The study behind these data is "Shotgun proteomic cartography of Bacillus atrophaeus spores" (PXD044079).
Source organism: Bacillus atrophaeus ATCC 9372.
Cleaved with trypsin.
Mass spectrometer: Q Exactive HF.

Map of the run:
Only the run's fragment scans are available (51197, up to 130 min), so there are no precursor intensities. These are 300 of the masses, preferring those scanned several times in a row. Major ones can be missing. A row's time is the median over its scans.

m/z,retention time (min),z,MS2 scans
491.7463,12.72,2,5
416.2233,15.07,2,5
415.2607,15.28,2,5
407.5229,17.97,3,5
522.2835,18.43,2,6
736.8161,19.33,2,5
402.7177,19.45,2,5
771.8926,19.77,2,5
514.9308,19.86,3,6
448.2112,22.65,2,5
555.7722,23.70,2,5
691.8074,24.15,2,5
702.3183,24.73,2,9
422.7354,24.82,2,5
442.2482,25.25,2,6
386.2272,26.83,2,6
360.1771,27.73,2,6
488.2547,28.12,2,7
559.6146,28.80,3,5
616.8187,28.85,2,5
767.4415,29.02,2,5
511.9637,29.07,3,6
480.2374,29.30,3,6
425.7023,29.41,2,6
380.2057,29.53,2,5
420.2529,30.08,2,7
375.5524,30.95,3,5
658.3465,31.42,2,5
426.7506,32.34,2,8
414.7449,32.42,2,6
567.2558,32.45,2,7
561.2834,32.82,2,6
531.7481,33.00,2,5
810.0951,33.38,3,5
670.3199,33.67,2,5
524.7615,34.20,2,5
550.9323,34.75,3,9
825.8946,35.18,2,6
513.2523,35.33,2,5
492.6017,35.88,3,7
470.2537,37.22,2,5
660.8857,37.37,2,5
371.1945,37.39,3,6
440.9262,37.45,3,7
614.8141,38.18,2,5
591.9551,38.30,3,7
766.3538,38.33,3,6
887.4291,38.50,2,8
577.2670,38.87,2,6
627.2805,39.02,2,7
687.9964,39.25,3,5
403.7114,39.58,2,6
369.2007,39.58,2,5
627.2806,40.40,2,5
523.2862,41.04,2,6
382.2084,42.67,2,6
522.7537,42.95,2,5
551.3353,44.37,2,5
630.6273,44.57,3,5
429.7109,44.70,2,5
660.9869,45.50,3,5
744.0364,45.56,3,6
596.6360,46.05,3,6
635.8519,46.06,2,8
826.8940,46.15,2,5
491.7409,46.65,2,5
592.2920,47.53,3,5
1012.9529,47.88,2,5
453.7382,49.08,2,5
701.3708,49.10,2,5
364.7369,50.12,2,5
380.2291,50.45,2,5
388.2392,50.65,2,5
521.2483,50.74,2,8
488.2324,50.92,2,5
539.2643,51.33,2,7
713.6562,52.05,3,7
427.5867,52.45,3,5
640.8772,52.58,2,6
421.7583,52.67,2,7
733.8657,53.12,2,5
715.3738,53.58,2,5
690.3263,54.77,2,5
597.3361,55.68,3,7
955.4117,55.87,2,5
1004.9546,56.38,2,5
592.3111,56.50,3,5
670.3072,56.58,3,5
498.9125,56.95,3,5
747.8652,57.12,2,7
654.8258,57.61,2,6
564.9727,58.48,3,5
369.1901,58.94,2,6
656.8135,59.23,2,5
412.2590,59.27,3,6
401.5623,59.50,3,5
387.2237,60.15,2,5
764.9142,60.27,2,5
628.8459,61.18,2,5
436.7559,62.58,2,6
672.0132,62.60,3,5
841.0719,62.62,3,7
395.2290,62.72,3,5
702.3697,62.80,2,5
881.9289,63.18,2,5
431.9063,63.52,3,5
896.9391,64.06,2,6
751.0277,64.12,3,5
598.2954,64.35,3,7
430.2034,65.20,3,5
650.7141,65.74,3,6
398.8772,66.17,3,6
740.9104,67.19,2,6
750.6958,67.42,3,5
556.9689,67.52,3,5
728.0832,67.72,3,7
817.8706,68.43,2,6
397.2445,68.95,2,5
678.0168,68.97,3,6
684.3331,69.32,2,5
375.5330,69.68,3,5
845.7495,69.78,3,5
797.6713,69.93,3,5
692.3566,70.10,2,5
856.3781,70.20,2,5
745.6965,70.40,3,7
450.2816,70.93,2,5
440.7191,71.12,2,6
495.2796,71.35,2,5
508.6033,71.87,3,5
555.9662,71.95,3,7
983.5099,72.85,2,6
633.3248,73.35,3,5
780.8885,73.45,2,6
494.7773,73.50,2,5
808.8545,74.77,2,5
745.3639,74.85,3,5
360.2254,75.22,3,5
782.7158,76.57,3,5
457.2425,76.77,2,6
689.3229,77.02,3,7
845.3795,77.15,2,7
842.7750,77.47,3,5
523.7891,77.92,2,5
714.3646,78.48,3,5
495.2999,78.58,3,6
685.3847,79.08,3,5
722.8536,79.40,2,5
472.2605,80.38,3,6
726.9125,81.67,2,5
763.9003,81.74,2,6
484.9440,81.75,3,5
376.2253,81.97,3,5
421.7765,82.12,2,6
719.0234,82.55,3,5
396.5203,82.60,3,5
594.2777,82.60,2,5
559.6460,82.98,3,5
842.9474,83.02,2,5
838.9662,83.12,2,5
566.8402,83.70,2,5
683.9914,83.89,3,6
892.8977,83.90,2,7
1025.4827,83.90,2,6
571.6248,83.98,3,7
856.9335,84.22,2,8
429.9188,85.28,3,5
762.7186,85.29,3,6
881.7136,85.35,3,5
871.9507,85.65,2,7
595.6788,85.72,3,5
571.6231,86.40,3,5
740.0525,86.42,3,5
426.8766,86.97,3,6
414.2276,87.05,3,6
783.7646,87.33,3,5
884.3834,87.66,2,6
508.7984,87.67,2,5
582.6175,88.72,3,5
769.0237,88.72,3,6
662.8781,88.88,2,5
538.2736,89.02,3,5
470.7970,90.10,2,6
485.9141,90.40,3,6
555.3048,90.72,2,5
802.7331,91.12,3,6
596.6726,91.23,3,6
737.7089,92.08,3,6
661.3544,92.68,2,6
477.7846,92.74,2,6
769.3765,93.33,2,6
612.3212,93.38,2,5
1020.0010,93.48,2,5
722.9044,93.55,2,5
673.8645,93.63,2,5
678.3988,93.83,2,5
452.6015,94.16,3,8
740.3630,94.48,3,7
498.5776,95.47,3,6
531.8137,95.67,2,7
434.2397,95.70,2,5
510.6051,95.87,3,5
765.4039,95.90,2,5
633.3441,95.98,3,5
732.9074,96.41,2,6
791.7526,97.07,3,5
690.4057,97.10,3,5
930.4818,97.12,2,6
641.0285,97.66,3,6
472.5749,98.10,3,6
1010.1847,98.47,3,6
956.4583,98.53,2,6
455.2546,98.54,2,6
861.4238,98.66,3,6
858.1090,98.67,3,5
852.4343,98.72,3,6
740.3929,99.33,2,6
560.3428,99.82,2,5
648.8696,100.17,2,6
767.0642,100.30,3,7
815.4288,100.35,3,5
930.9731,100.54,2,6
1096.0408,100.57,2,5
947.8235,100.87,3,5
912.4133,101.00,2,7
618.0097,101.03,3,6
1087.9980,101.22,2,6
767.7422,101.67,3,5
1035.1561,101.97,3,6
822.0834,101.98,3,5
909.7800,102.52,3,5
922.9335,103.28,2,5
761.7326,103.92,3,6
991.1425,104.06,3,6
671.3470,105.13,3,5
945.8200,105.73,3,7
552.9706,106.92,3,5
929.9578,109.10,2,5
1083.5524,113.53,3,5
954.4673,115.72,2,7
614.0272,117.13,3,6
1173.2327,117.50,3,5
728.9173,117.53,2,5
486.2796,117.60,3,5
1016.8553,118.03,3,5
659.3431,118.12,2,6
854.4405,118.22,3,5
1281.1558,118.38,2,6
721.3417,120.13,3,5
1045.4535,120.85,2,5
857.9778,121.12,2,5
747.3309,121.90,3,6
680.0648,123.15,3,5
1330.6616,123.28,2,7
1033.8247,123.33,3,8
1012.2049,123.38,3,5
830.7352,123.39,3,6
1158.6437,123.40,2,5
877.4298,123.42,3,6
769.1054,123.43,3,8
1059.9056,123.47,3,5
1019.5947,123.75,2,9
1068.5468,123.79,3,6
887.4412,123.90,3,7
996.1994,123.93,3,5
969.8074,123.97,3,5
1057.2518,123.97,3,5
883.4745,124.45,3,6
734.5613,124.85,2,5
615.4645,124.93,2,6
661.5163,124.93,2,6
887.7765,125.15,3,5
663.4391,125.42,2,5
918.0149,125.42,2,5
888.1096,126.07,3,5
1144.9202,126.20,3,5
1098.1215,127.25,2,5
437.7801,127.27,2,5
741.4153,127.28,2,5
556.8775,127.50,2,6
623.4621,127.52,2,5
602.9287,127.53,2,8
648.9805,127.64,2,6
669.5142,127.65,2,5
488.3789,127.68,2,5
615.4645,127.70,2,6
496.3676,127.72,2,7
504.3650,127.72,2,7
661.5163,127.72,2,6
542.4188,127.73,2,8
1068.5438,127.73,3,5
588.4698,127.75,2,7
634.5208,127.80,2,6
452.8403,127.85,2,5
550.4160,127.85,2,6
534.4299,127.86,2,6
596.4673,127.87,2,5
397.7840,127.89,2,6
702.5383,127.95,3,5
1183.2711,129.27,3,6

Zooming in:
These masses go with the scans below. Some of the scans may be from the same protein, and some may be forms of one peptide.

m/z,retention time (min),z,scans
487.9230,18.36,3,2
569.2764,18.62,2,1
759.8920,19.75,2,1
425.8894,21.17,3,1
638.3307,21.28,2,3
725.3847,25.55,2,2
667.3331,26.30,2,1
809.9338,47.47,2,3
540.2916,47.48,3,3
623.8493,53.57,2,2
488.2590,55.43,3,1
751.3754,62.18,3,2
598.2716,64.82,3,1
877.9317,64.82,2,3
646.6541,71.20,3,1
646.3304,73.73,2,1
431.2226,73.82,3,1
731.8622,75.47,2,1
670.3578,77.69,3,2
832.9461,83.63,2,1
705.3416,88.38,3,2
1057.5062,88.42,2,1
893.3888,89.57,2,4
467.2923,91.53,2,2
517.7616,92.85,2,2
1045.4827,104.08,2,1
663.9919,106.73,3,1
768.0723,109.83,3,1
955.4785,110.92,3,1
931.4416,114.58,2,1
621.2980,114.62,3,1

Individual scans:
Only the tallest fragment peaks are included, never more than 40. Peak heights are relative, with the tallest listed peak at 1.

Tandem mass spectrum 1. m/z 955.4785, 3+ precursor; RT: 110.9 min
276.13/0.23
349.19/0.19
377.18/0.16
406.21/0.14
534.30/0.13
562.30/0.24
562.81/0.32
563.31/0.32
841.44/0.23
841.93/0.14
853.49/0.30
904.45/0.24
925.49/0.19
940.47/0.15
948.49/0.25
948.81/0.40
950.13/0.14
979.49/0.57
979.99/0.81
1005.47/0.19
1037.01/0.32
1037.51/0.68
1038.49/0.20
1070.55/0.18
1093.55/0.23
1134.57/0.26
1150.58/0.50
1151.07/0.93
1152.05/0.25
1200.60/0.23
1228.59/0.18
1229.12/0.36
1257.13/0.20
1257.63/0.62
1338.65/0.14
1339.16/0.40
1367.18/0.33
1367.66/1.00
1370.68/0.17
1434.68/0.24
Fragment matches: no ion series assigned
Possible sequences: no confident match

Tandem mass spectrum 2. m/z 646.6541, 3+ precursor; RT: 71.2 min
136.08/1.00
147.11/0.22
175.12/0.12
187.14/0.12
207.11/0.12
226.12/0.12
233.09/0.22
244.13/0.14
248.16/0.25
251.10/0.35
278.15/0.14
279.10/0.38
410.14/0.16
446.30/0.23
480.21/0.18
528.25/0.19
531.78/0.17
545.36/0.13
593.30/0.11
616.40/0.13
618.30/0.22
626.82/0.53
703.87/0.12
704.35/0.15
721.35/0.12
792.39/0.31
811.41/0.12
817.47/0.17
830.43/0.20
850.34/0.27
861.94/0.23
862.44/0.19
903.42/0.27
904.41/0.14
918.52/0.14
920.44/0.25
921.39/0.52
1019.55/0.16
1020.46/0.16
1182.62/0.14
Fragment matches: 147.11 -> y1 +K, 248.16 -> y2 +T, 446.30 -> y4 +VV, 545.36 -> y5 +V, 616.40 -> y6 +A, 817.47 -> y8 +SN, 918.52 -> y9 +T, 1019.55 -> y10 +T, 1182.62 -> y11 +Y, 830.43 -> y15(2+), 279.10 -> b2 +YD, 251.10 -> a2, 136.08 -> immonium Y
Possible sequences:
- YDFSDKYTTSNAVVVTK	secure, 99%
Likely interfering peptide: KADEAYGDAVQAQISDMK [z=3] - 278.15 -> y2, 480.21 -> y4, 593.30 -> y5, 721.35 -> y6, 792.39 -> y7, 921.39 -> b9, 1020.46 -> b10

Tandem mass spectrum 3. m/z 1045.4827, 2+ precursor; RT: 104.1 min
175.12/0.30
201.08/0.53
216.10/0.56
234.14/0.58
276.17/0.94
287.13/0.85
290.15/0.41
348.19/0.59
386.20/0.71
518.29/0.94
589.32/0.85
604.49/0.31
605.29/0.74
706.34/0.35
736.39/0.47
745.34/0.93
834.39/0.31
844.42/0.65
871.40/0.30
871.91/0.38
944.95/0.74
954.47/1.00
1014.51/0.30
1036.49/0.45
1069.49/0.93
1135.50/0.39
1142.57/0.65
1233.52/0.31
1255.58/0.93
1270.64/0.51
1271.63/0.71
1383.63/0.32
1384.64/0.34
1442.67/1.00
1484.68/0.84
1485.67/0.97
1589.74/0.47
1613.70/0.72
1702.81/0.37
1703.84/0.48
Fragment matches: 234.14 -> y2 +SK, 348.19 -> y3 +N, 518.29 -> y5 +GL, 589.32 -> y6 +A, 736.39 -> y7 +F, 954.47 -> y9 +SM, 1069.49 -> y10 +D, 1255.58 -> y11 +W, 1383.63 -> y12 +Q, 1484.68 -> y13 +T, 1613.70 -> y14 +E, 944.95 -> y16(2+) +FK, 201.08 -> b2 +AE, 605.29 -> b5 +FKE, 706.34 -> b6 +T, 834.39 -> b7 +Q, 1135.50 -> b9 +WD, 871.40 -> b15(2+), 276.17 -> internal-FK, 871.91 -> b15(2+) iso1, 1384.64 -> y12 iso1, 1485.67 -> y13 iso1
Possible sequences:
- AEFKETQWDSMFAGLNSK as its M+1 isotope	probable, 90%

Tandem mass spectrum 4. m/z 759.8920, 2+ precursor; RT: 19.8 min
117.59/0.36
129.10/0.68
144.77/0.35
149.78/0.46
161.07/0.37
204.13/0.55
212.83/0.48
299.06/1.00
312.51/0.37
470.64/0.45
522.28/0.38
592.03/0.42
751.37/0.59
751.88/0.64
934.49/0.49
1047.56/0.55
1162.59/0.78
Fragment matches: 204.13 -> y2 +GK, 934.49 -> y9, 1047.56 -> y10 +I, 1162.59 -> y11 +D, 129.10 -> y1-H2O, 751.37 -> precursor-NH3(2+), 751.88 -> precursor-NH3(2+) iso1
Possible sequences:
- NNKDITSEADVKGK	probable, 90%

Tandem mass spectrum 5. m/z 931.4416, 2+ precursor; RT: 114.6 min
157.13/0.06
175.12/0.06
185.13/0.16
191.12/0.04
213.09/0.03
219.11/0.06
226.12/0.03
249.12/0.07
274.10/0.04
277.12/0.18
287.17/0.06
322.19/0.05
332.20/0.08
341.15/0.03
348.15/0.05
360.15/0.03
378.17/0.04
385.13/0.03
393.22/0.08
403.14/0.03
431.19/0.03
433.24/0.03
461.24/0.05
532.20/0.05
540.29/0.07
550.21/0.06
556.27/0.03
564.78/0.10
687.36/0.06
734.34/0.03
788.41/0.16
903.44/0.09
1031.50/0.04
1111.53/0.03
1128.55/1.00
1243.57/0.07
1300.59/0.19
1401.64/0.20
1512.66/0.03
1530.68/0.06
Fragment matches: 175.12 -> y1 +R, 322.19 -> y2 +F, 393.22 -> y3 +A, 540.29 -> y4 +F, 687.36 -> y5 +F, 788.41 -> y6 +T, 903.44 -> y7 +D, 1031.50 -> y8 +Q, 1128.55 -> y9 +P, 564.78 -> y9(2+), 1243.57 -> y10 +D, 1300.59 -> y11 +G, 1401.64 -> y12 +T, 1530.68 -> y13 +E, 185.13 -> b2 +IA, 332.20 -> b3 +F, 461.24 -> b4 +E, 734.34 -> b7 +TGD, 556.27 -> y9-NH3(2+), 1512.66 -> y13-H2O, 157.13 -> a2, 433.24 -> a4, 191.12 -> internal-AF-CO, 213.09 -> internal-DP, 219.11 -> internal-AF, 226.12 -> internal-PQ, 249.12 -> internal-TF, 274.10 -> internal-TGD, 277.12 -> internal-FE, 341.15 -> internal-DPQ, 348.15 -> internal-AFE, 360.15 -> internal-FET-H2O, 378.17 -> internal-FET, 403.14 -> internal-ETGD
Possible sequences:
- IAFETGDPQDTFFAFR	secure, 99%

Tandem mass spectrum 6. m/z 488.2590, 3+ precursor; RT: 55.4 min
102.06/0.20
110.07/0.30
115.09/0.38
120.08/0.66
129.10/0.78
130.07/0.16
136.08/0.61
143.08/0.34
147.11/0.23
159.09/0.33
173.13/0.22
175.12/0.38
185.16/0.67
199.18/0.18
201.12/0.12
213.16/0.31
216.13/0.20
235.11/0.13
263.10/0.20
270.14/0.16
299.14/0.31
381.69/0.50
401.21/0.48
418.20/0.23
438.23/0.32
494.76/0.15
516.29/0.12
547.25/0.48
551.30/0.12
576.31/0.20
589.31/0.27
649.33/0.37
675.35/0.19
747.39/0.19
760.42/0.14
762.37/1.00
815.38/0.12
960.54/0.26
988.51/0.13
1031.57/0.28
Fragment matches: 175.12 -> y1 +R, 576.31 -> y5, 988.51 -> y9, 494.76 -> y9(2+), 551.30 -> y10(2+) +I, 263.10 -> b2 +FD, 235.11 -> a2, 120.08 -> immonium F
Possible sequences:
- FDVIANQVGKTDR	probable, 90%

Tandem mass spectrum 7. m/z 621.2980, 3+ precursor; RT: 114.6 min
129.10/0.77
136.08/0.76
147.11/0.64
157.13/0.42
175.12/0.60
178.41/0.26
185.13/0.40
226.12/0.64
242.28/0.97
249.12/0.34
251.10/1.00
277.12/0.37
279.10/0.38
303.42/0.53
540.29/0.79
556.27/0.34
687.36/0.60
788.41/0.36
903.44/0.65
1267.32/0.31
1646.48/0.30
The same neutral mass as scan 5, in a different charge state and at about the same time. The peaks in common include scan 5's b2, y1, y4, y5, y6 and y7.
Fragment matches: 175.12 -> y1 +R, 540.29 -> y4 +FAF, 687.36 -> y5 +F, 788.41 -> y6 +T, 903.44 -> y7 +D, 185.13 -> b2 +IA, 556.27 -> y9-NH3(2+), 157.13 -> a2
Possible sequences:
- IAFETGDPQDTFFAFR	probable, 90%

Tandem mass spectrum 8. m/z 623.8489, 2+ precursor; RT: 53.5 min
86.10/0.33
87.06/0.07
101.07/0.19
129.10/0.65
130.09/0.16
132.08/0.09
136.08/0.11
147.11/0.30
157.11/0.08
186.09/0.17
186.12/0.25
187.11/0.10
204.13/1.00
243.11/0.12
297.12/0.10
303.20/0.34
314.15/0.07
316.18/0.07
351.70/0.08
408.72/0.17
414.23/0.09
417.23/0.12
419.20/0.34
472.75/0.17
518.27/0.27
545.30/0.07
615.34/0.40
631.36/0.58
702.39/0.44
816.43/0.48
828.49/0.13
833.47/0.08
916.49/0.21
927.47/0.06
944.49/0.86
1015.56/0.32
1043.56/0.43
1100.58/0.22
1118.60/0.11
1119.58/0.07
Fragment matches: 147.11 -> y1 +K, 204.13 -> y2 +G, 303.20 -> y3 +V, 545.30 -> y5 +NQ, 828.49 -> y8 +VIA, 419.20 -> b3 +RFD, 518.27 -> b4 +V, 631.36 -> b5 +I, 316.18 -> b5(2+), 702.39 -> b6 +A, 351.70 -> b6(2+), 816.43 -> b7 +N, 408.72 -> b7(2+), 944.49 -> b8 +Q, 472.75 -> b8(2+), 1043.56 -> b9 +V, 1100.58 -> b10 +G, 129.10 -> y1-H2O, 130.09 -> y1-NH3, 186.12 -> y2-H2O, 187.11 -> y2-NH3, 414.23 -> y4-NH3, 927.47 -> b8-NH3, 916.49 -> a8, 1015.56 -> a9, 615.34 -> precursor-NH3(2+), 186.09 -> internal-AN, 243.11 -> internal-NQ, 314.15 -> internal-ANQ, 86.10 -> immonium L/I, 87.06 -> immonium N, 101.07 -> immonium Q
Possible sequences:
- RFDVIANQVGK	secure, 99%

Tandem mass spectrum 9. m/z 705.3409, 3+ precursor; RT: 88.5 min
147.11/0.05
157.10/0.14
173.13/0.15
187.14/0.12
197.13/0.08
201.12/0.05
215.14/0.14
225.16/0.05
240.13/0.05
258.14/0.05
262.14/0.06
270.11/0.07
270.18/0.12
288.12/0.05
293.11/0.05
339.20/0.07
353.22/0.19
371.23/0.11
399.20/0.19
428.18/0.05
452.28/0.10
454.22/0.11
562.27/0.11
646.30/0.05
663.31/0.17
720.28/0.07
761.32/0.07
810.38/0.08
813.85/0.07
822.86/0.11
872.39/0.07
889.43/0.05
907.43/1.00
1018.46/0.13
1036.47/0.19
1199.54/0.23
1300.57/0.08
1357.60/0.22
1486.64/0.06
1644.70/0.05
Fragment matches: 147.11 -> y1 +K, 262.14 -> y2 +D, 399.20 -> y3 +H, 562.27 -> y4 +Y, 663.31 -> y5 +T, 810.38 -> y6 +F, 907.43 -> y7 +P, 454.22 -> y7(2+), 1036.47 -> y8 +E, 1199.54 -> y9 +Y, 1300.57 -> y10 +T, 1357.60 -> y11 +G, 1486.64 -> y12 +E, 1644.70 -> y14 +GT, 822.86 -> y14(2+), 872.39 -> y15(2+) +V, 157.10 -> b2 +GV, 270.18 -> b3 +L, 371.23 -> b4 +T, 889.43 -> y7-H2O, 1018.46 -> y8-H2O, 813.85 -> y14-H2O(2+), 353.22 -> b4-H2O, 452.28 -> b5-H2O, 173.13 -> internal-TV-CO, 187.14 -> internal-LT-CO, 197.13 -> internal-LT-H2O, 201.12 -> internal-TV, 215.14 -> internal-LT, 240.13 -> internal-TVG-H2O, 258.14 -> internal-TVG, 270.11 -> internal-GTE-H2O, 288.12 -> internal-GTE, 293.11 -> internal-YE, 646.30 -> internal-PFTYH, 761.32 -> internal-PFTYHD
Possible sequences:
- GVLTVGTEGTYEPFTYHDK	secure, 99%

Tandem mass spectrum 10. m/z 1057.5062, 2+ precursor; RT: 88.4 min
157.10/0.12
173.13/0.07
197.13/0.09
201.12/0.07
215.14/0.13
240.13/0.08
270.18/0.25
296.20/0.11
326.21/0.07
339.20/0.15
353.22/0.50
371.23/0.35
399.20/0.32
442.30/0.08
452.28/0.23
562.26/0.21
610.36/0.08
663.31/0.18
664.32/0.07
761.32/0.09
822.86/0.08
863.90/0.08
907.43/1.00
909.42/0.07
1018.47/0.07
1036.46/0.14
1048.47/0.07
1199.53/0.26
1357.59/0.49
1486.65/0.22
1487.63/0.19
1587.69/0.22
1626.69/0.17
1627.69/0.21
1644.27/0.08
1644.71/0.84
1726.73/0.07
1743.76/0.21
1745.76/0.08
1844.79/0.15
Same neutral mass as scan 9, in a different charge state and at about the same time. Shared peaks include scan 9's y5, y7, y8, y9, y11, y12, y14 and y14(2+).
Fragment matches: 399.20 -> y3 +HDK, 562.26 -> y4 +Y, 663.31 -> y5 +T, 907.43 -> y7 +PF, 1036.46 -> y8 +E, 1199.53 -> y9 +Y, 1357.59 -> y11 +GT, 1486.65 -> y12 +E, 1587.69 -> y13 +T, 1644.71 -> y14 +G, 822.86 -> y14(2+), 1743.76 -> y15 +V, 157.10 -> b2 +GV, 270.18 -> b3 +L, 371.23 -> b4 +T, 1018.47 -> y8-H2O, 1626.69 -> y14-H2O, 1627.69 -> y14-NH3, 353.22 -> b4-H2O, 452.28 -> b5-H2O, 610.36 -> b7-H2O, 173.13 -> internal-TV-CO, 197.13 -> internal-LT-H2O, 201.12 -> internal-TV, 215.14 -> internal-LT
Possible sequences:
- GVLTVGTEGTYEPFTYHDK	secure, 99%

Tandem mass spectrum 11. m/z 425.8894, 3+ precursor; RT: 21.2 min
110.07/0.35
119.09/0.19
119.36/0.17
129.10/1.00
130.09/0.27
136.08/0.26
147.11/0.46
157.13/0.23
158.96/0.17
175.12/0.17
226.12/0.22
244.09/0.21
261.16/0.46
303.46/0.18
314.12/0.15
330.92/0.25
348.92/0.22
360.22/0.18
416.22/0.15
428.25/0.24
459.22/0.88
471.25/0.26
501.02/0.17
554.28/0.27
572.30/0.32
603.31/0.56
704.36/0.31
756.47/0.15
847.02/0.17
Fragment matches: 147.11 -> y1 +K, 261.16 -> y2 +N, 360.22 -> y3 +V, 603.31 -> y5 +DQ, 704.36 -> y6 +T, 459.22 -> b5, 572.30 -> b6 +L, 129.10 -> y1-H2O, 130.09 -> y1-NH3, 471.25 -> y4-NH3, 244.09 -> internal-DQ
Possible sequences:
- KGSGELTDQVNK	secure, 99%

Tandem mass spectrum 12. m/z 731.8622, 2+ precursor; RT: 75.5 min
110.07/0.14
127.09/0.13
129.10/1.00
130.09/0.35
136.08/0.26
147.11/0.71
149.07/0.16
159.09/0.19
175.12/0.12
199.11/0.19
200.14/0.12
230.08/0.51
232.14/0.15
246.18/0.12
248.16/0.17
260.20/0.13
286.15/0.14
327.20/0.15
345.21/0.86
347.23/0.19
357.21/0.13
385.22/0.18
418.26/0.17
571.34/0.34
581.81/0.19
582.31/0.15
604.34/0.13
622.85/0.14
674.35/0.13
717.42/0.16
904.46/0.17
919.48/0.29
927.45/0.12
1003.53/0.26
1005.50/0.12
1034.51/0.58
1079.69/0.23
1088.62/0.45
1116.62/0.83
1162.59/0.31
Fragment matches: 147.11 -> y1 +K, 260.20 -> y2 +I, 347.23 -> y3 +S, 418.26 -> y4 +A, 604.34 -> y5 +W, 717.42 -> y6 +L, 919.48 -> y8 +SD, 1034.51 -> y9 +D, 1162.59 -> y10 +K, 581.81 -> y10(2+), 674.35 -> y12(2+) +NA, 230.08 -> b2 +DN, 129.10 -> y1-H2O, 130.09 -> y1-NH3, 159.09 -> immonium W
Possible sequences:
- DNAKDSDLWASIK	secure, 99%
Likely interfering peptide: VWIYRGEVLPTK [z=2] - 248.16 -> y2, 286.15 -> b2, 345.21 -> y3, 904.46 -> b7, 1003.53 -> b8, 1116.62 -> b9

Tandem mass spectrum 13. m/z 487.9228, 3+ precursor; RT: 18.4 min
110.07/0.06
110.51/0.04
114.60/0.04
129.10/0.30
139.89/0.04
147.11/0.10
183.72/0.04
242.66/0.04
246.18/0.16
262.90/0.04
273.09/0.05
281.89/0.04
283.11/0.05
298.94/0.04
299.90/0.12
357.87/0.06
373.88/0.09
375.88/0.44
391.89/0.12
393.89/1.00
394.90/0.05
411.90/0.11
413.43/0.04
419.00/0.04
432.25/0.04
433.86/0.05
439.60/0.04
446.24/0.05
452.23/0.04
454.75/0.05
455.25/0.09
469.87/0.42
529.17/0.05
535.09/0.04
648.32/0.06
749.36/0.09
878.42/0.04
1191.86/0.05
Fragment matches: 147.11 -> y1 +K, 246.18 -> y2 +V, 432.25 -> y4 +AD, 648.32 -> y6 +SE, 749.36 -> y7 +T, 129.10 -> y1-H2O
Possible sequences:
- KNNKDITSEADVK	probable, 90%

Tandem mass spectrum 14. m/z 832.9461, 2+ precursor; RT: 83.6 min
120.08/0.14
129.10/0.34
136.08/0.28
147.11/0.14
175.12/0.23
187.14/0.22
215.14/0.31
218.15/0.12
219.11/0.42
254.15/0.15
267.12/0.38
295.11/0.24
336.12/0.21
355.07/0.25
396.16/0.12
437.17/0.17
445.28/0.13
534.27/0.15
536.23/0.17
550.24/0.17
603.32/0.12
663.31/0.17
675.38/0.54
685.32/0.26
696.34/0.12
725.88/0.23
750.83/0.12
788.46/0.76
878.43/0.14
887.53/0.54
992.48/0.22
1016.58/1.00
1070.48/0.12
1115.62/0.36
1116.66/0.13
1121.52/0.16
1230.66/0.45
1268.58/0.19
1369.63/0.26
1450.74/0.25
Fragment matches: 175.12 -> y1 +R, 445.28 -> y4 +AAK, 675.38 -> y6 +TE, 788.46 -> y7 +I, 887.53 -> y8 +V, 1016.58 -> y9 +E, 1115.62 -> y10 +V, 1230.66 -> y11 +D, 1450.74 -> y13 +GY, 725.88 -> y13(2+), 215.14 -> b2 +LT, 550.24 -> b5 +GYD, 254.15 -> b3-H2O, 187.14 -> a2, 336.12 -> internal-GYD, 437.17 -> internal-TGYD, 136.08 -> immonium Y
Possible sequences:
- LTGYDVEVITEAAKR	secure, 99%

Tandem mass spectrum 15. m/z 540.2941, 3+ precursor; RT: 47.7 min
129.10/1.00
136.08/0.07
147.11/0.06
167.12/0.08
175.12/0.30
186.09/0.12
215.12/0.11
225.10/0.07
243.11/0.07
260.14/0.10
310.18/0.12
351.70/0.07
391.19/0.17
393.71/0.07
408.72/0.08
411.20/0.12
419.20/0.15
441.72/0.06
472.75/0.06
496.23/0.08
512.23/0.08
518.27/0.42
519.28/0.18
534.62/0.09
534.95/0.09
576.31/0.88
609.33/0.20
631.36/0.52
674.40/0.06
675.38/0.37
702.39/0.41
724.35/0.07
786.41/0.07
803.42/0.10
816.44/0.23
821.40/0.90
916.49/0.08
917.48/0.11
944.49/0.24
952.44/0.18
Against scan 6, this peptide measures about 156.11 Da heavier. The peaks in common include scan 6's y1 and y5. Moved by the same mass: that scan's b2 to 419.20 (b3 here).
Fragment matches: 175.12 -> y1 +R, 391.19 -> y3 +TD, 519.28 -> y4 +K, 576.31 -> y5 +G, 675.38 -> y6 +V, 917.48 -> y8 +NQ, 419.20 -> b3 +RFD, 518.27 -> b4 +V, 631.36 -> b5 +I, 702.39 -> b6 +A, 351.70 -> b6(2+), 816.44 -> b7 +N, 408.72 -> b7(2+), 944.49 -> b8 +Q, 472.75 -> b8(2+), 786.41 -> y7-NH3, 393.71 -> y7-NH3(2+), 674.40 -> a6, 916.49 -> a8, 534.62 -> precursor-NH3(3+), 186.09 -> internal-AN, 534.95 -> precursor-NH3(3+) iso1
Possible sequences:
- RFDVIANQVGKTDR	secure, 99%

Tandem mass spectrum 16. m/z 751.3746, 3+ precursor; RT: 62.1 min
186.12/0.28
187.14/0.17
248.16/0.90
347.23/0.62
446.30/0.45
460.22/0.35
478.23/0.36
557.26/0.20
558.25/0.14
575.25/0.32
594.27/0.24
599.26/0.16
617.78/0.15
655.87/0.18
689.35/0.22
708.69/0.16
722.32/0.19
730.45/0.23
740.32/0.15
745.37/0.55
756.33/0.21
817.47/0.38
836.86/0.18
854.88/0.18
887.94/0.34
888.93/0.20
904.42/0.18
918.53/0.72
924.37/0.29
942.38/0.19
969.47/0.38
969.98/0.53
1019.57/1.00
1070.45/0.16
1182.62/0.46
Against scan 2, this peptide measures about 314.16 Da heavier. Shared peaks include that scan's y2, y4, y8, y9, y10 and y11.
Fragment matches: 248.16 -> y2 +TK, 347.23 -> y3 +V, 446.30 -> y4 +V, 730.45 -> y7 +NAV, 817.47 -> y8 +S, 918.53 -> y9 +T, 1019.57 -> y10 +T, 1182.62 -> y11 +Y, 655.87 -> y12(2+) +K, 887.94 -> y16(2+), 969.47 -> y17(2+) +Y, 689.35 -> y18(3+) +K, 478.23 -> b4, 740.32 -> b6 +DF, 942.38 -> b8 +SD, 460.22 -> b4-H2O, 575.25 -> b5-H2O, 722.32 -> b6-H2O, 924.37 -> b8-H2O, 745.37 -> precursor-H2O(3+), 186.12 -> internal-GK, 969.98 -> y17(2+) iso1
Possible sequences:
- EGKYDFSDKYTTSNAVVVTK	secure, 99%

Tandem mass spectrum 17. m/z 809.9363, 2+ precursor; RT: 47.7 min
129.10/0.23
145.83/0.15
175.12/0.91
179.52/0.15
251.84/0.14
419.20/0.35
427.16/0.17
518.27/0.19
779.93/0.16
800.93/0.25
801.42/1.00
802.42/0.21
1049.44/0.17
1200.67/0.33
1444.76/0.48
The same neutral mass as scan 15, at another charge and at about the same time. Recurring here: that scan's b3, b4 and y1.
Fragment matches: 175.12 -> y1 +R, 1200.67 -> y11, 419.20 -> b3 +RFD, 518.27 -> b4 +V, 1444.76 -> b13, 800.93 -> precursor-H2O(2+), 801.42 -> precursor-NH3(2+)
Possible sequences:
- RFDVIANQVGKTDR	uncertain, 60%

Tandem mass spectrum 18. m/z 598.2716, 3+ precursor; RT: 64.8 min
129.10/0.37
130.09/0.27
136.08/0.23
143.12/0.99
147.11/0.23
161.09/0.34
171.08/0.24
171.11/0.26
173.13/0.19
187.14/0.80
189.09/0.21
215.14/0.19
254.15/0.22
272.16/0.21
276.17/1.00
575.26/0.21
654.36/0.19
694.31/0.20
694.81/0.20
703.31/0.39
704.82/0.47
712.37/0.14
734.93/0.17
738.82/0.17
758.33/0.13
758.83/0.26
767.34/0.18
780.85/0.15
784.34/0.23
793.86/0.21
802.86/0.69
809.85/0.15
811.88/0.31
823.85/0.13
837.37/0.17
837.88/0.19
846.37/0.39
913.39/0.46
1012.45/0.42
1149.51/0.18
Fragment matches: 147.11 -> y1 +K, 703.31 -> y12(2+), 767.34 -> y13(2+) +Q, 802.86 -> y14(2+) +A, 846.37 -> y15(2+) +S, 189.09 -> b2 +TS, 129.10 -> y1-H2O, 130.09 -> y1-NH3, 694.31 -> y12-H2O(2+), 694.81 -> y12-NH3(2+), 758.33 -> y13-H2O(2+), 758.83 -> y13-NH3(2+), 793.86 -> y14-H2O(2+), 837.37 -> y15-H2O(2+), 171.08 -> b2-H2O, 1149.51 -> b11-H2O, 161.09 -> a2, 136.08 -> immonium Y, 837.88 -> y15-H2O(2+) iso1
Possible sequences:
- TSAQSLTSNYNQLAEK with a calcium ion in place of two protons (+37.947 Da) (unlocalised)	uncertain, 40%

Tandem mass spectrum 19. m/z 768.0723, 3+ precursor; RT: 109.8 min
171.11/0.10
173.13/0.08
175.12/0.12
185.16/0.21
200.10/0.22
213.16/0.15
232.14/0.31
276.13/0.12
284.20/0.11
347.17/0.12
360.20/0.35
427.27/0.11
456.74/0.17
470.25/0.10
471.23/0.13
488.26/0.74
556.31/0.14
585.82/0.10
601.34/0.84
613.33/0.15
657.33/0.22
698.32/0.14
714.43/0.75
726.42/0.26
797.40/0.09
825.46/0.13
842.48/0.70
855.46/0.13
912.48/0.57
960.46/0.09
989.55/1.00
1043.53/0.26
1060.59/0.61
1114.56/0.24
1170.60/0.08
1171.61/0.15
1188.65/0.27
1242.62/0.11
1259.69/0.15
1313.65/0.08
Fragment matches: 175.12 -> y1 +R, 232.14 -> y2 +G, 360.20 -> y3 +Q, 488.26 -> y4 +Q, 601.34 -> y5 +I, 714.43 -> y6 +L, 842.48 -> y7 +Q, 989.55 -> y8 +F, 1060.59 -> y9 +A, 1188.65 -> y10 +Q, 1259.69 -> y11 +A, 200.10 -> b3 +AGA, 427.27 -> b5 +KV, 556.31 -> b6 +E, 613.33 -> b7 +G, 726.42 -> b8 +I, 855.46 -> b9 +E, 912.48 -> b10 +G, 456.74 -> b10(2+), 1043.53 -> b11 +M, 1114.56 -> b12 +A, 1242.62 -> b13 +Q, 1313.65 -> b14 +A, 657.33 -> b14(2+), 470.25 -> y4-H2O, 471.23 -> y4-NH3, 825.46 -> y7-NH3, 1171.61 -> y10-NH3, 171.11 -> internal-GI, 276.13 -> internal-FQ, 347.17 -> internal-QAF
Possible sequences:
- AGAKVEGIEGMAQAFQLIQQGR	secure, 99%

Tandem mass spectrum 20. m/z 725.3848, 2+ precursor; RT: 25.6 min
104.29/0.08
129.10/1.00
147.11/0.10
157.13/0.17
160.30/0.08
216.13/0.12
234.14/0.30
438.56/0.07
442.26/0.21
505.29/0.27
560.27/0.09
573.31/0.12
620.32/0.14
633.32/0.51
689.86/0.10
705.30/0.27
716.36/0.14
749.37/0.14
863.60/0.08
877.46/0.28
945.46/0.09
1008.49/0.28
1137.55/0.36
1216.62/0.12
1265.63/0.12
Fragment matches: 147.11 -> y1 +K, 234.14 -> y2 +S, 505.29 -> y5 +GTL, 620.32 -> y6 +D, 749.37 -> y7 +E, 877.46 -> y8 +K, 1008.49 -> y9 +M, 1137.55 -> y10 +E, 1265.63 -> y11 +K, 633.32 -> y11(2+), 689.86 -> y12(2+) +L, 442.26 -> b4, 573.31 -> b5 +M, 945.46 -> b8 +KED, 1216.62 -> b11 +GTL, 129.10 -> y1-H2O, 216.13 -> y2-H2O, 560.27 -> y10-H2O(2+), 157.13 -> a2
Possible sequences:
- ALKEMKEDGTLSK	secure, 99%

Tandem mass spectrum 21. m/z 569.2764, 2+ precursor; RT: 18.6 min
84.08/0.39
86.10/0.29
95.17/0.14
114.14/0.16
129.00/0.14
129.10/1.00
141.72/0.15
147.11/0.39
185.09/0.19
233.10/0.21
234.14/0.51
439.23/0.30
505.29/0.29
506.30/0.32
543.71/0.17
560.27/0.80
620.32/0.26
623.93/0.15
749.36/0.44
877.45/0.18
Against scan 20, the neutral mass is about 312.22 Da lighter. The peaks in common include that scan's y1, y2, y5, y6, y7 and y8.
Fragment matches: 147.11 -> y1 +K, 234.14 -> y2 +S, 505.29 -> y5 +GTL, 620.32 -> y6 +D, 749.36 -> y7 +E, 877.45 -> y8 +K, 439.23 -> y8(2+), 129.10 -> y1-H2O, 233.10 -> a2, 560.27 -> precursor-H2O(2+), 84.08 -> immonium K-NH3, 86.10 -> immonium L/I
Possible sequences:
- EMKEDGTLSK	secure, 99%

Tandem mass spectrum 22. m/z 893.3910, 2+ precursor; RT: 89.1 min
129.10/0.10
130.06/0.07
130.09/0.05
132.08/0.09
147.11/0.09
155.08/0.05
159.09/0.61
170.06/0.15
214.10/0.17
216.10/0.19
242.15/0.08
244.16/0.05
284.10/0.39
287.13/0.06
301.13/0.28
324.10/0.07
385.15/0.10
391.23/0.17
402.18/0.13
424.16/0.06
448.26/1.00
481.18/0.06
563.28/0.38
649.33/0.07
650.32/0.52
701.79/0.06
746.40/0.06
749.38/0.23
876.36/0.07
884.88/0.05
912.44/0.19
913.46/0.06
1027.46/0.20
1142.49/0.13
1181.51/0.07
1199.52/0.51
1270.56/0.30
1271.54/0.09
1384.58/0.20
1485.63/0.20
Fragment matches: no ion series assigned
Possible sequences: no peptide assigned

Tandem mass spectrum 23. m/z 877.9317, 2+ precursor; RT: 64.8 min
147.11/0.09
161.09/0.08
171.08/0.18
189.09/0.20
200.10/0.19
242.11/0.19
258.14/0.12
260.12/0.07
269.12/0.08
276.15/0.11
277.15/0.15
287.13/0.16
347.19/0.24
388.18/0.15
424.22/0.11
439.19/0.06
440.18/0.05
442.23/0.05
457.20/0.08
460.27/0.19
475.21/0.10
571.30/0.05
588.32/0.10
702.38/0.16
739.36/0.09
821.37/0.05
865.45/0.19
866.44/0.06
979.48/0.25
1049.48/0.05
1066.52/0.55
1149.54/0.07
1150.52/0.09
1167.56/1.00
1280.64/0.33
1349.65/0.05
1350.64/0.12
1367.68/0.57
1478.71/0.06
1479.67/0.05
Fragment matches: 147.11 -> y1 +K, 276.15 -> y2 +E, 347.19 -> y3 +A, 460.27 -> y4 +L, 702.38 -> y6 +NQ, 979.48 -> y8 +NY, 1066.52 -> y9 +S, 1167.56 -> y10 +T, 1280.64 -> y11 +L, 1367.68 -> y12 +S, 189.09 -> b2 +TS, 260.12 -> b3 +A, 388.18 -> b4 +Q, 475.21 -> b5 +S, 258.14 -> y2-H2O, 571.30 -> y5-NH3, 1049.48 -> y9-NH3, 1350.64 -> y12-NH3, 1478.71 -> y13-NH3, 739.36 -> y13-H2O(2+), 171.08 -> b2-H2O, 242.11 -> b3-H2O, 457.20 -> b5-H2O, 161.09 -> a2, 200.10 -> internal-AQ, 269.12 -> internal-SAQ-H2O, 287.13 -> internal-SAQ, 442.23 -> internal-QLAE
Possible sequences:
- TSAQSLTSNYNQLAEK	secure, 99%

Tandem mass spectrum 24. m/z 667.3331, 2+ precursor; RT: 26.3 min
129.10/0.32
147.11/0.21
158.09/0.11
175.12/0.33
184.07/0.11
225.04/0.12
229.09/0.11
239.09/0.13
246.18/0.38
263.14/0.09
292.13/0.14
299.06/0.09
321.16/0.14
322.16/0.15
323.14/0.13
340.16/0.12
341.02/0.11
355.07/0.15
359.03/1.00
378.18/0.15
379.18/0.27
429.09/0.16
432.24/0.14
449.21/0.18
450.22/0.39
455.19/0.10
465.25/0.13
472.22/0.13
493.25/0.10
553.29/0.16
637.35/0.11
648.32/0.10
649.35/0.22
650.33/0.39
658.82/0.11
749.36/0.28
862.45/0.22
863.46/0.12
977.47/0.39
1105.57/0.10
Compared with scan 13, the neutral mass is about 128.09 Da lighter. Shared peaks include scan 13's y1, y2, y4, y6 and y7.
Fragment matches: 147.11 -> y1 +K, 246.18 -> y2 +V, 432.24 -> y4 +AD, 648.32 -> y6 +SE, 749.36 -> y7 +T, 862.45 -> y8 +I, 977.47 -> y9 +D, 1105.57 -> y10 +K, 553.29 -> y10(2+), 229.09 -> b2 +NN, 472.22 -> b4 +KD, 129.10 -> y1-H2O, 340.16 -> b3-NH3, 455.19 -> b4-NH3, 658.82 -> precursor-NH3(2+)
Possible sequences:
- NNKDITSEADVK	secure, 99%

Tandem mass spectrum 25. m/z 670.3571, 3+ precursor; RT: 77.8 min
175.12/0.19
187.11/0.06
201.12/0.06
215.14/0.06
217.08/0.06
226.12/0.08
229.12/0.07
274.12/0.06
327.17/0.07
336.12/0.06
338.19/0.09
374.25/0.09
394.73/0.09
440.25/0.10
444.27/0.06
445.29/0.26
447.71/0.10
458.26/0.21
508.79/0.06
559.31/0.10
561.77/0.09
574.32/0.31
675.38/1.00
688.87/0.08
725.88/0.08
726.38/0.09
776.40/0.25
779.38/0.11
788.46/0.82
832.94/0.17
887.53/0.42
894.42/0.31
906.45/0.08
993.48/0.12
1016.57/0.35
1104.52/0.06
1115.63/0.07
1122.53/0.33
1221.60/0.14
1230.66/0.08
Relative to scan 14, the neutral mass is about 344.17 Da heavier. Shared peaks include that scan's y4, y6, y7, y8, y9, y10, y11 and y13(2+). Moved by the same mass: that scan's b2 to 559.31 (b5 here), b5 to 894.42 (b8 here).
Fragment matches: 175.12 -> y1 +R, 374.25 -> y3 +AK, 445.29 -> y4 +A, 574.32 -> y5 +E, 675.38 -> y6 +T, 338.19 -> y6(2+), 788.46 -> y7 +I, 394.73 -> y7(2+), 887.53 -> y8 +V, 444.27 -> y8(2+), 1016.57 -> y9 +E, 508.79 -> y9(2+), 1115.63 -> y10 +V, 1230.66 -> y11 +D, 725.88 -> y13(2+) +GY, 776.40 -> y14(2+) +T, 832.94 -> y15(2+) +L, 217.08 -> b2 +TD, 458.26 -> b4 +KL, 559.31 -> b5 +T, 779.38 -> b7 +GY, 894.42 -> b8 +D, 447.71 -> b8(2+), 993.48 -> b9 +V, 1122.53 -> b10 +E, 561.77 -> b10(2+), 1221.60 -> b11 +V, 327.17 -> b3-H2O, 440.25 -> b4-H2O, 1104.52 -> b10-H2O, 201.12 -> internal-VE-CO, 215.14 -> internal-LT, 229.12 -> internal-VE, 336.12 -> internal-GYD, 726.38 -> y13(2+) iso1
Possible sequences:
- TDKLTGYDVEVITEAAKR	secure, 99%

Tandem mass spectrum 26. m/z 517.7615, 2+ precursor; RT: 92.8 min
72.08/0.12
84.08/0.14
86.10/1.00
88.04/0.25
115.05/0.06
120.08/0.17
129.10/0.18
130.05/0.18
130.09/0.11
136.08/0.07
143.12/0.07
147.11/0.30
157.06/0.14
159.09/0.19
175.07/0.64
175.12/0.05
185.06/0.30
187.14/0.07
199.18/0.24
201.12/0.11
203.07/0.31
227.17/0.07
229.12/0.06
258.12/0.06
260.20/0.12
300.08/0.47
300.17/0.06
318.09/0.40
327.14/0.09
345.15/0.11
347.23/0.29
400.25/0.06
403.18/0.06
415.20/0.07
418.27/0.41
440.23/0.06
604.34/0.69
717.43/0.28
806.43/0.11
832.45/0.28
Relative to scan 12, this peptide measures about 428.20 Da lighter. Recurring here: that scan's y1, y2, y3, y4, y5 and y6.
Fragment matches: 147.11 -> y1 +K, 260.20 -> y2 +I, 347.23 -> y3 +S, 418.27 -> y4 +A, 604.34 -> y5 +W, 717.43 -> y6 +L, 832.45 -> y7 +D, 203.07 -> b2 +DS, 318.09 -> b3 +D, 129.10 -> y1-H2O, 130.09 -> y1-NH3, 400.25 -> y4-H2O, 201.12 -> y4-NH3(2+), 185.06 -> b2-H2O, 300.08 -> b3-H2O, 88.04 -> a1, 175.07 -> a2, 229.12 -> internal-DL, 258.12 -> internal-WA, 300.17 -> internal-LW, 327.14 -> internal-WAS-H2O, 345.15 -> internal-WAS, 415.20 -> internal-DLW, 84.08 -> immonium K-NH3, 86.10 -> immonium L/I, 159.09 -> immonium W
Possible sequences:
- DSDLWASIK	secure, 99%

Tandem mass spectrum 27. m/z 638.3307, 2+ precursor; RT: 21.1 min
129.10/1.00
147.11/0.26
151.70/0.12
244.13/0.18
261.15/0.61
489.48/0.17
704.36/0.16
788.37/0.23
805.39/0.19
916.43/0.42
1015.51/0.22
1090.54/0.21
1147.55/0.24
Same neutral mass as scan 11, in a different charge state and at about the same time. Recurring here: scan 11's y1, y2 and y6.
Fragment matches: 147.11 -> y1 +K, 261.15 -> y2 +N, 704.36 -> y6, 1090.54 -> y10, 1147.55 -> y11 +G, 788.37 -> b8, 916.43 -> b9 +Q, 1015.51 -> b10 +V, 129.10 -> y1-H2O, 244.13 -> y2-NH3
Possible sequences:
- KGSGELTDQVNK	secure, 99%

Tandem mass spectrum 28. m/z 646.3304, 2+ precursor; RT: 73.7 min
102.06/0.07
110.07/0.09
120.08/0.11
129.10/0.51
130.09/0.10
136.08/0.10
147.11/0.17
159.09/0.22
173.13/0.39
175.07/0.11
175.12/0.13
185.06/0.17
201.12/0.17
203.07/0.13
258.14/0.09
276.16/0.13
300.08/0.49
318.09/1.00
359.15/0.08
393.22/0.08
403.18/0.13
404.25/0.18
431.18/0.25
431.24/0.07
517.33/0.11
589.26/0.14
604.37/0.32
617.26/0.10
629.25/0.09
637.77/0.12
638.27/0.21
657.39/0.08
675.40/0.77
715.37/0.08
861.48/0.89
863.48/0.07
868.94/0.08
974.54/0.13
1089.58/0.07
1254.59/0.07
Against scan 26, the neutral mass is about 257.14 Da heavier. Shared peaks include that scan's b2, b3 and y1. Moved by the same mass: scan 26's y2 to 517.33 (y4 here), y3 to 604.37 (y5 here), y4 to 675.40 (y6 here), y5 to 861.48 (y7 here).
Fragment matches: 147.11 -> y1 +K, 276.16 -> y2 +E, 404.25 -> y3 +K, 517.33 -> y4 +I, 604.37 -> y5 +S, 675.40 -> y6 +A, 861.48 -> y7 +W, 203.07 -> b2 +DS, 318.09 -> b3 +D, 431.18 -> b4 +L, 617.26 -> b5 +W, 129.10 -> y1-H2O, 130.09 -> y1-NH3, 258.14 -> y2-H2O, 657.39 -> y6-H2O, 185.06 -> b2-H2O, 300.08 -> b3-H2O, 175.07 -> a2, 403.18 -> a4, 589.26 -> a5, 173.13 -> internal-SI-CO, 201.12 -> internal-SI, 102.06 -> immonium E, 159.09 -> immonium W
Possible sequences:
- DSDLWASIKEK	secure, 99%

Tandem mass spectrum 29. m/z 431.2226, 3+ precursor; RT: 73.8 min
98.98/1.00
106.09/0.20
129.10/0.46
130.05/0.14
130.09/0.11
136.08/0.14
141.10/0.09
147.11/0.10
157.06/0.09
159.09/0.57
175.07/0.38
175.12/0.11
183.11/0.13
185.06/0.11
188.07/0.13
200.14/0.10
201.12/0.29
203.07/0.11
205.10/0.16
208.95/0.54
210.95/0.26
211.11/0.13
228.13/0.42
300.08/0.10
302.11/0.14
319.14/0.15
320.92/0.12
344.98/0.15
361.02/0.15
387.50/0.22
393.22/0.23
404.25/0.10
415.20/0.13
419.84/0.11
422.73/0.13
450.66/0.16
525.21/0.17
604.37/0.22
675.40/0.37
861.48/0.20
Same neutral mass as scan 28, at another charge and at about the same time. Recurring here: that scan's b2, y1, y3, y5, y6 and y7.
Fragment matches: 147.11 -> y1 +K, 404.25 -> y3 +KE, 604.37 -> y5 +SI, 675.40 -> y6 +A, 861.48 -> y7 +W, 203.07 -> b2 +DS, 129.10 -> y1-H2O, 130.09 -> y1-NH3, 422.73 -> y7-NH3(2+), 185.06 -> b2-H2O, 300.08 -> b3-H2O, 175.07 -> a2, 415.20 -> internal-DLW, 159.09 -> immonium W
Possible sequences:
- DSDLWASIKEK	secure, 99%

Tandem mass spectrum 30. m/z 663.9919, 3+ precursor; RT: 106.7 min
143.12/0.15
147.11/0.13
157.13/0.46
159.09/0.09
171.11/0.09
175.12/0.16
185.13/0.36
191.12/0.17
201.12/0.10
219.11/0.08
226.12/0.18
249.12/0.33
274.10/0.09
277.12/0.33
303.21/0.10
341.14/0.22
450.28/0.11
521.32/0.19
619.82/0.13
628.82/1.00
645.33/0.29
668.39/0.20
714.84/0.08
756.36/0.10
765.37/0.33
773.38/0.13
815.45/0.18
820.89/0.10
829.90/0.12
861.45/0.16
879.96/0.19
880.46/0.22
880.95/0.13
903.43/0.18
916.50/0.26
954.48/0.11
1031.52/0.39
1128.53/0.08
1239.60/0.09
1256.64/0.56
Compared with scan 7, the neutral mass is about 128.08 Da heavier. Shared peaks include that scan's b2. Moved by the same mass: that scan's y5 to 815.45 (y6 here), y6 to 916.50 (y7 here), y7 to 1031.52 (y8 here).
Fragment matches: 147.11 -> y1 +K, 303.21 -> y2 +R, 450.28 -> y3 +F, 521.32 -> y4 +A, 668.39 -> y5 +F, 815.45 -> y6 +F, 916.50 -> y7 +T, 1031.52 -> y8 +D, 1256.64 -> y10 +PQ, 628.82 -> y10(2+), 714.84 -> y12(2+) +GD, 765.37 -> y13(2+) +T, 829.90 -> y14(2+) +E, 903.43 -> y15(2+) +F, 185.13 -> b2 +IA, 1239.60 -> y10-NH3, 619.82 -> y10-H2O(2+), 756.36 -> y13-H2O(2+), 820.89 -> y14-H2O(2+), 157.13 -> a2, 191.12 -> internal-AF-CO, 219.11 -> internal-AF, 226.12 -> internal-PQ, 249.12 -> internal-TF, 274.10 -> internal-TGD, 277.12 -> internal-FE, 341.14 -> internal-DPQ
Possible sequences:
- IAFETGDPQDTFFAFRK	probable, 90%

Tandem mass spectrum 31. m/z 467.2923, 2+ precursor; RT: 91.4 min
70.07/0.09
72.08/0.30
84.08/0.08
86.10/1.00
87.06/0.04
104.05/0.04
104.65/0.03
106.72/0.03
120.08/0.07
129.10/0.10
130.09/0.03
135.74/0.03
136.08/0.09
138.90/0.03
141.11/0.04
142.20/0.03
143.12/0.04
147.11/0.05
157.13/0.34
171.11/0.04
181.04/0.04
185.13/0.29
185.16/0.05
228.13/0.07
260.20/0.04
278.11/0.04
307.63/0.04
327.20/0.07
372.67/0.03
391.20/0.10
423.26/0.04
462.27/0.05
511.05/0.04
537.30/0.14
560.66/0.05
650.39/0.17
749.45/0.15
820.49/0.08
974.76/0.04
Fragment matches: 147.11 -> y1 +K, 260.20 -> y2 +L, 423.26 -> y3 +Y, 537.30 -> y4 +N, 650.39 -> y5 +L, 749.45 -> y6 +V, 820.49 -> y7 +A, 185.13 -> b2 +LA, 129.10 -> y1-H2O, 130.09 -> y1-NH3, 157.13 -> a2, 143.12 -> internal-AV-CO, 171.11 -> internal-AV, 228.13 -> internal-LN, 278.11 -> internal-NY, 327.20 -> internal-VLN, 391.20 -> internal-LNY, 72.08 -> immonium V, 84.08 -> immonium K-NH3, 86.10 -> immonium L/I, 87.06 -> immonium N, 136.08 -> immonium Y
Possible sequences:
- LAVLNYLK	secure, 99%

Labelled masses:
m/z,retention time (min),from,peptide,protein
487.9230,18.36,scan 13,KNNKDITSEADVK,Cystine ABC transporter (Substrate-binding lipoprotein) (A0ABM5M4V6)
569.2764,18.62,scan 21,EMKEDGTLSK,Cystine ABC transporter (Substrate-binding lipoprotein) (A0ABM5M4V6)
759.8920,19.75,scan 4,NNKDITSEADVKGK,Cystine ABC transporter (Substrate-binding lipoprotein) (A0ABM5M4V6)
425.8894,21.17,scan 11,KGSGELTDQVNK,Cystine ABC transporter (Substrate-binding lipoprotein) (A0ABM5M4V6)
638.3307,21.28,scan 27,KGSGELTDQVNK,Cystine ABC transporter (Substrate-binding lipoprotein) (A0ABM5M4V6)
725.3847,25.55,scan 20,ALKEMKEDGTLSK,Cystine ABC transporter (Substrate-binding lipoprotein) (A0ABM5M4V6)
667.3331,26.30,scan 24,NNKDITSEADVK,Cystine ABC transporter (Substrate-binding lipoprotein) (A0ABM5M4V6)
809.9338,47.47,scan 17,RFDVIANQVGKTDR (uncertain),"Cystine ABC transporter (Substrate-binding lipoprotein) (A0ABM5M4V6), if the peptide is right"
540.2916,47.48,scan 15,RFDVIANQVGKTDR,Cystine ABC transporter (Substrate-binding lipoprotein) (A0ABM5M4V6)
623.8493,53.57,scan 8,RFDVIANQVGK,Cystine ABC transporter (Substrate-binding lipoprotein) (A0ABM5M4V6)
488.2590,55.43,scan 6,FDVIANQVGKTDR,Cystine ABC transporter (Substrate-binding lipoprotein) (A0ABM5M4V6)
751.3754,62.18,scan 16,EGKYDFSDKYTTSNAVVVTK,Cystine ABC transporter (Substrate-binding lipoprotein) (A0ABM5M4V6)
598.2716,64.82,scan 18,TSAQSLTSNYNQLAEK + a calcium ion in place of two protons (+37.947 Da) (site open) (only a guess),"Cystine ABC transporter (Substrate-binding lipoprotein) (A0ABM5M4V6), if the peptide is right"
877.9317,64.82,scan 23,TSAQSLTSNYNQLAEK,Cystine ABC transporter (Substrate-binding lipoprotein) (A0ABM5M4V6)
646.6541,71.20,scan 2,YDFSDKYTTSNAVVVTK,Cystine ABC transporter (Substrate-binding lipoprotein) (A0ABM5M4V6)
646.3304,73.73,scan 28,DSDLWASIKEK,Cystine ABC transporter (Substrate-binding lipoprotein) (A0ABM5M4V6)
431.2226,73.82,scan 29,DSDLWASIKEK,Cystine ABC transporter (Substrate-binding lipoprotein) (A0ABM5M4V6)
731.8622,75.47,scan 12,DNAKDSDLWASIK,Cystine ABC transporter (Substrate-binding lipoprotein) (A0ABM5M4V6)
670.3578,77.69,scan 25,TDKLTGYDVEVITEAAKR,Cystine ABC transporter (Substrate-binding lipoprotein) (A0ABM5M4V6)
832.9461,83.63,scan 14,LTGYDVEVITEAAKR,Cystine ABC transporter (Substrate-binding lipoprotein) (A0ABM5M4V6)
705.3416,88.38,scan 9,GVLTVGTEGTYEPFTYHDK,Cystine ABC transporter (Substrate-binding lipoprotein) (A0ABM5M4V6)
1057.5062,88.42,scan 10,GVLTVGTEGTYEPFTYHDK,Cystine ABC transporter (Substrate-binding lipoprotein) (A0ABM5M4V6)
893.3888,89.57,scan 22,unknown,-
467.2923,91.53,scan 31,LAVLNYLK,Cystine ABC transporter (Substrate-binding lipoprotein) (A0ABM5M4V6)
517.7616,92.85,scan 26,DSDLWASIK,Cystine ABC transporter (Substrate-binding lipoprotein) (A0ABM5M4V6)
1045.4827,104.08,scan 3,AEFKETQWDSMFAGLNSK as its M+1 isotope,Cystine ABC transporter (Substrate-binding lipoprotein) (A0ABM5M4V6)
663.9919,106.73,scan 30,IAFETGDPQDTFFAFRK,Cystine ABC transporter (Substrate-binding lipoprotein) (A0ABM5M4V6)
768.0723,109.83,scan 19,AGAKVEGIEGMAQAFQLIQQGR,Cystine ABC transporter (Substrate-binding lipoprotein) (A0ABM5M4V6)
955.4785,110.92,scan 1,unknown,-
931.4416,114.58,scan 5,IAFETGDPQDTFFAFR,Cystine ABC transporter (Substrate-binding lipoprotein) (A0ABM5M4V6)
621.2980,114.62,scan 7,IAFETGDPQDTFFAFR,Cystine ABC transporter (Substrate-binding lipoprotein) (A0ABM5M4V6)

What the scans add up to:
- Scans 2, 3, 4, 5, 6, 7, 8, 9, 10, 11, 12, 13, 14, 15, 16, 19, 20, 21, 23, 24, 25, 26, 27, 28, 29, 30 and 31: 23 peptides of Cystine ABC transporter (Substrate-binding lipoprotein) (BATR1942_20480, A0ABM5M4V6). These scans cover residues 30-63, 65-82, 87-191, 200-207 and 216-256 of its 268 residues. Scans 17 and 18 may belong here too.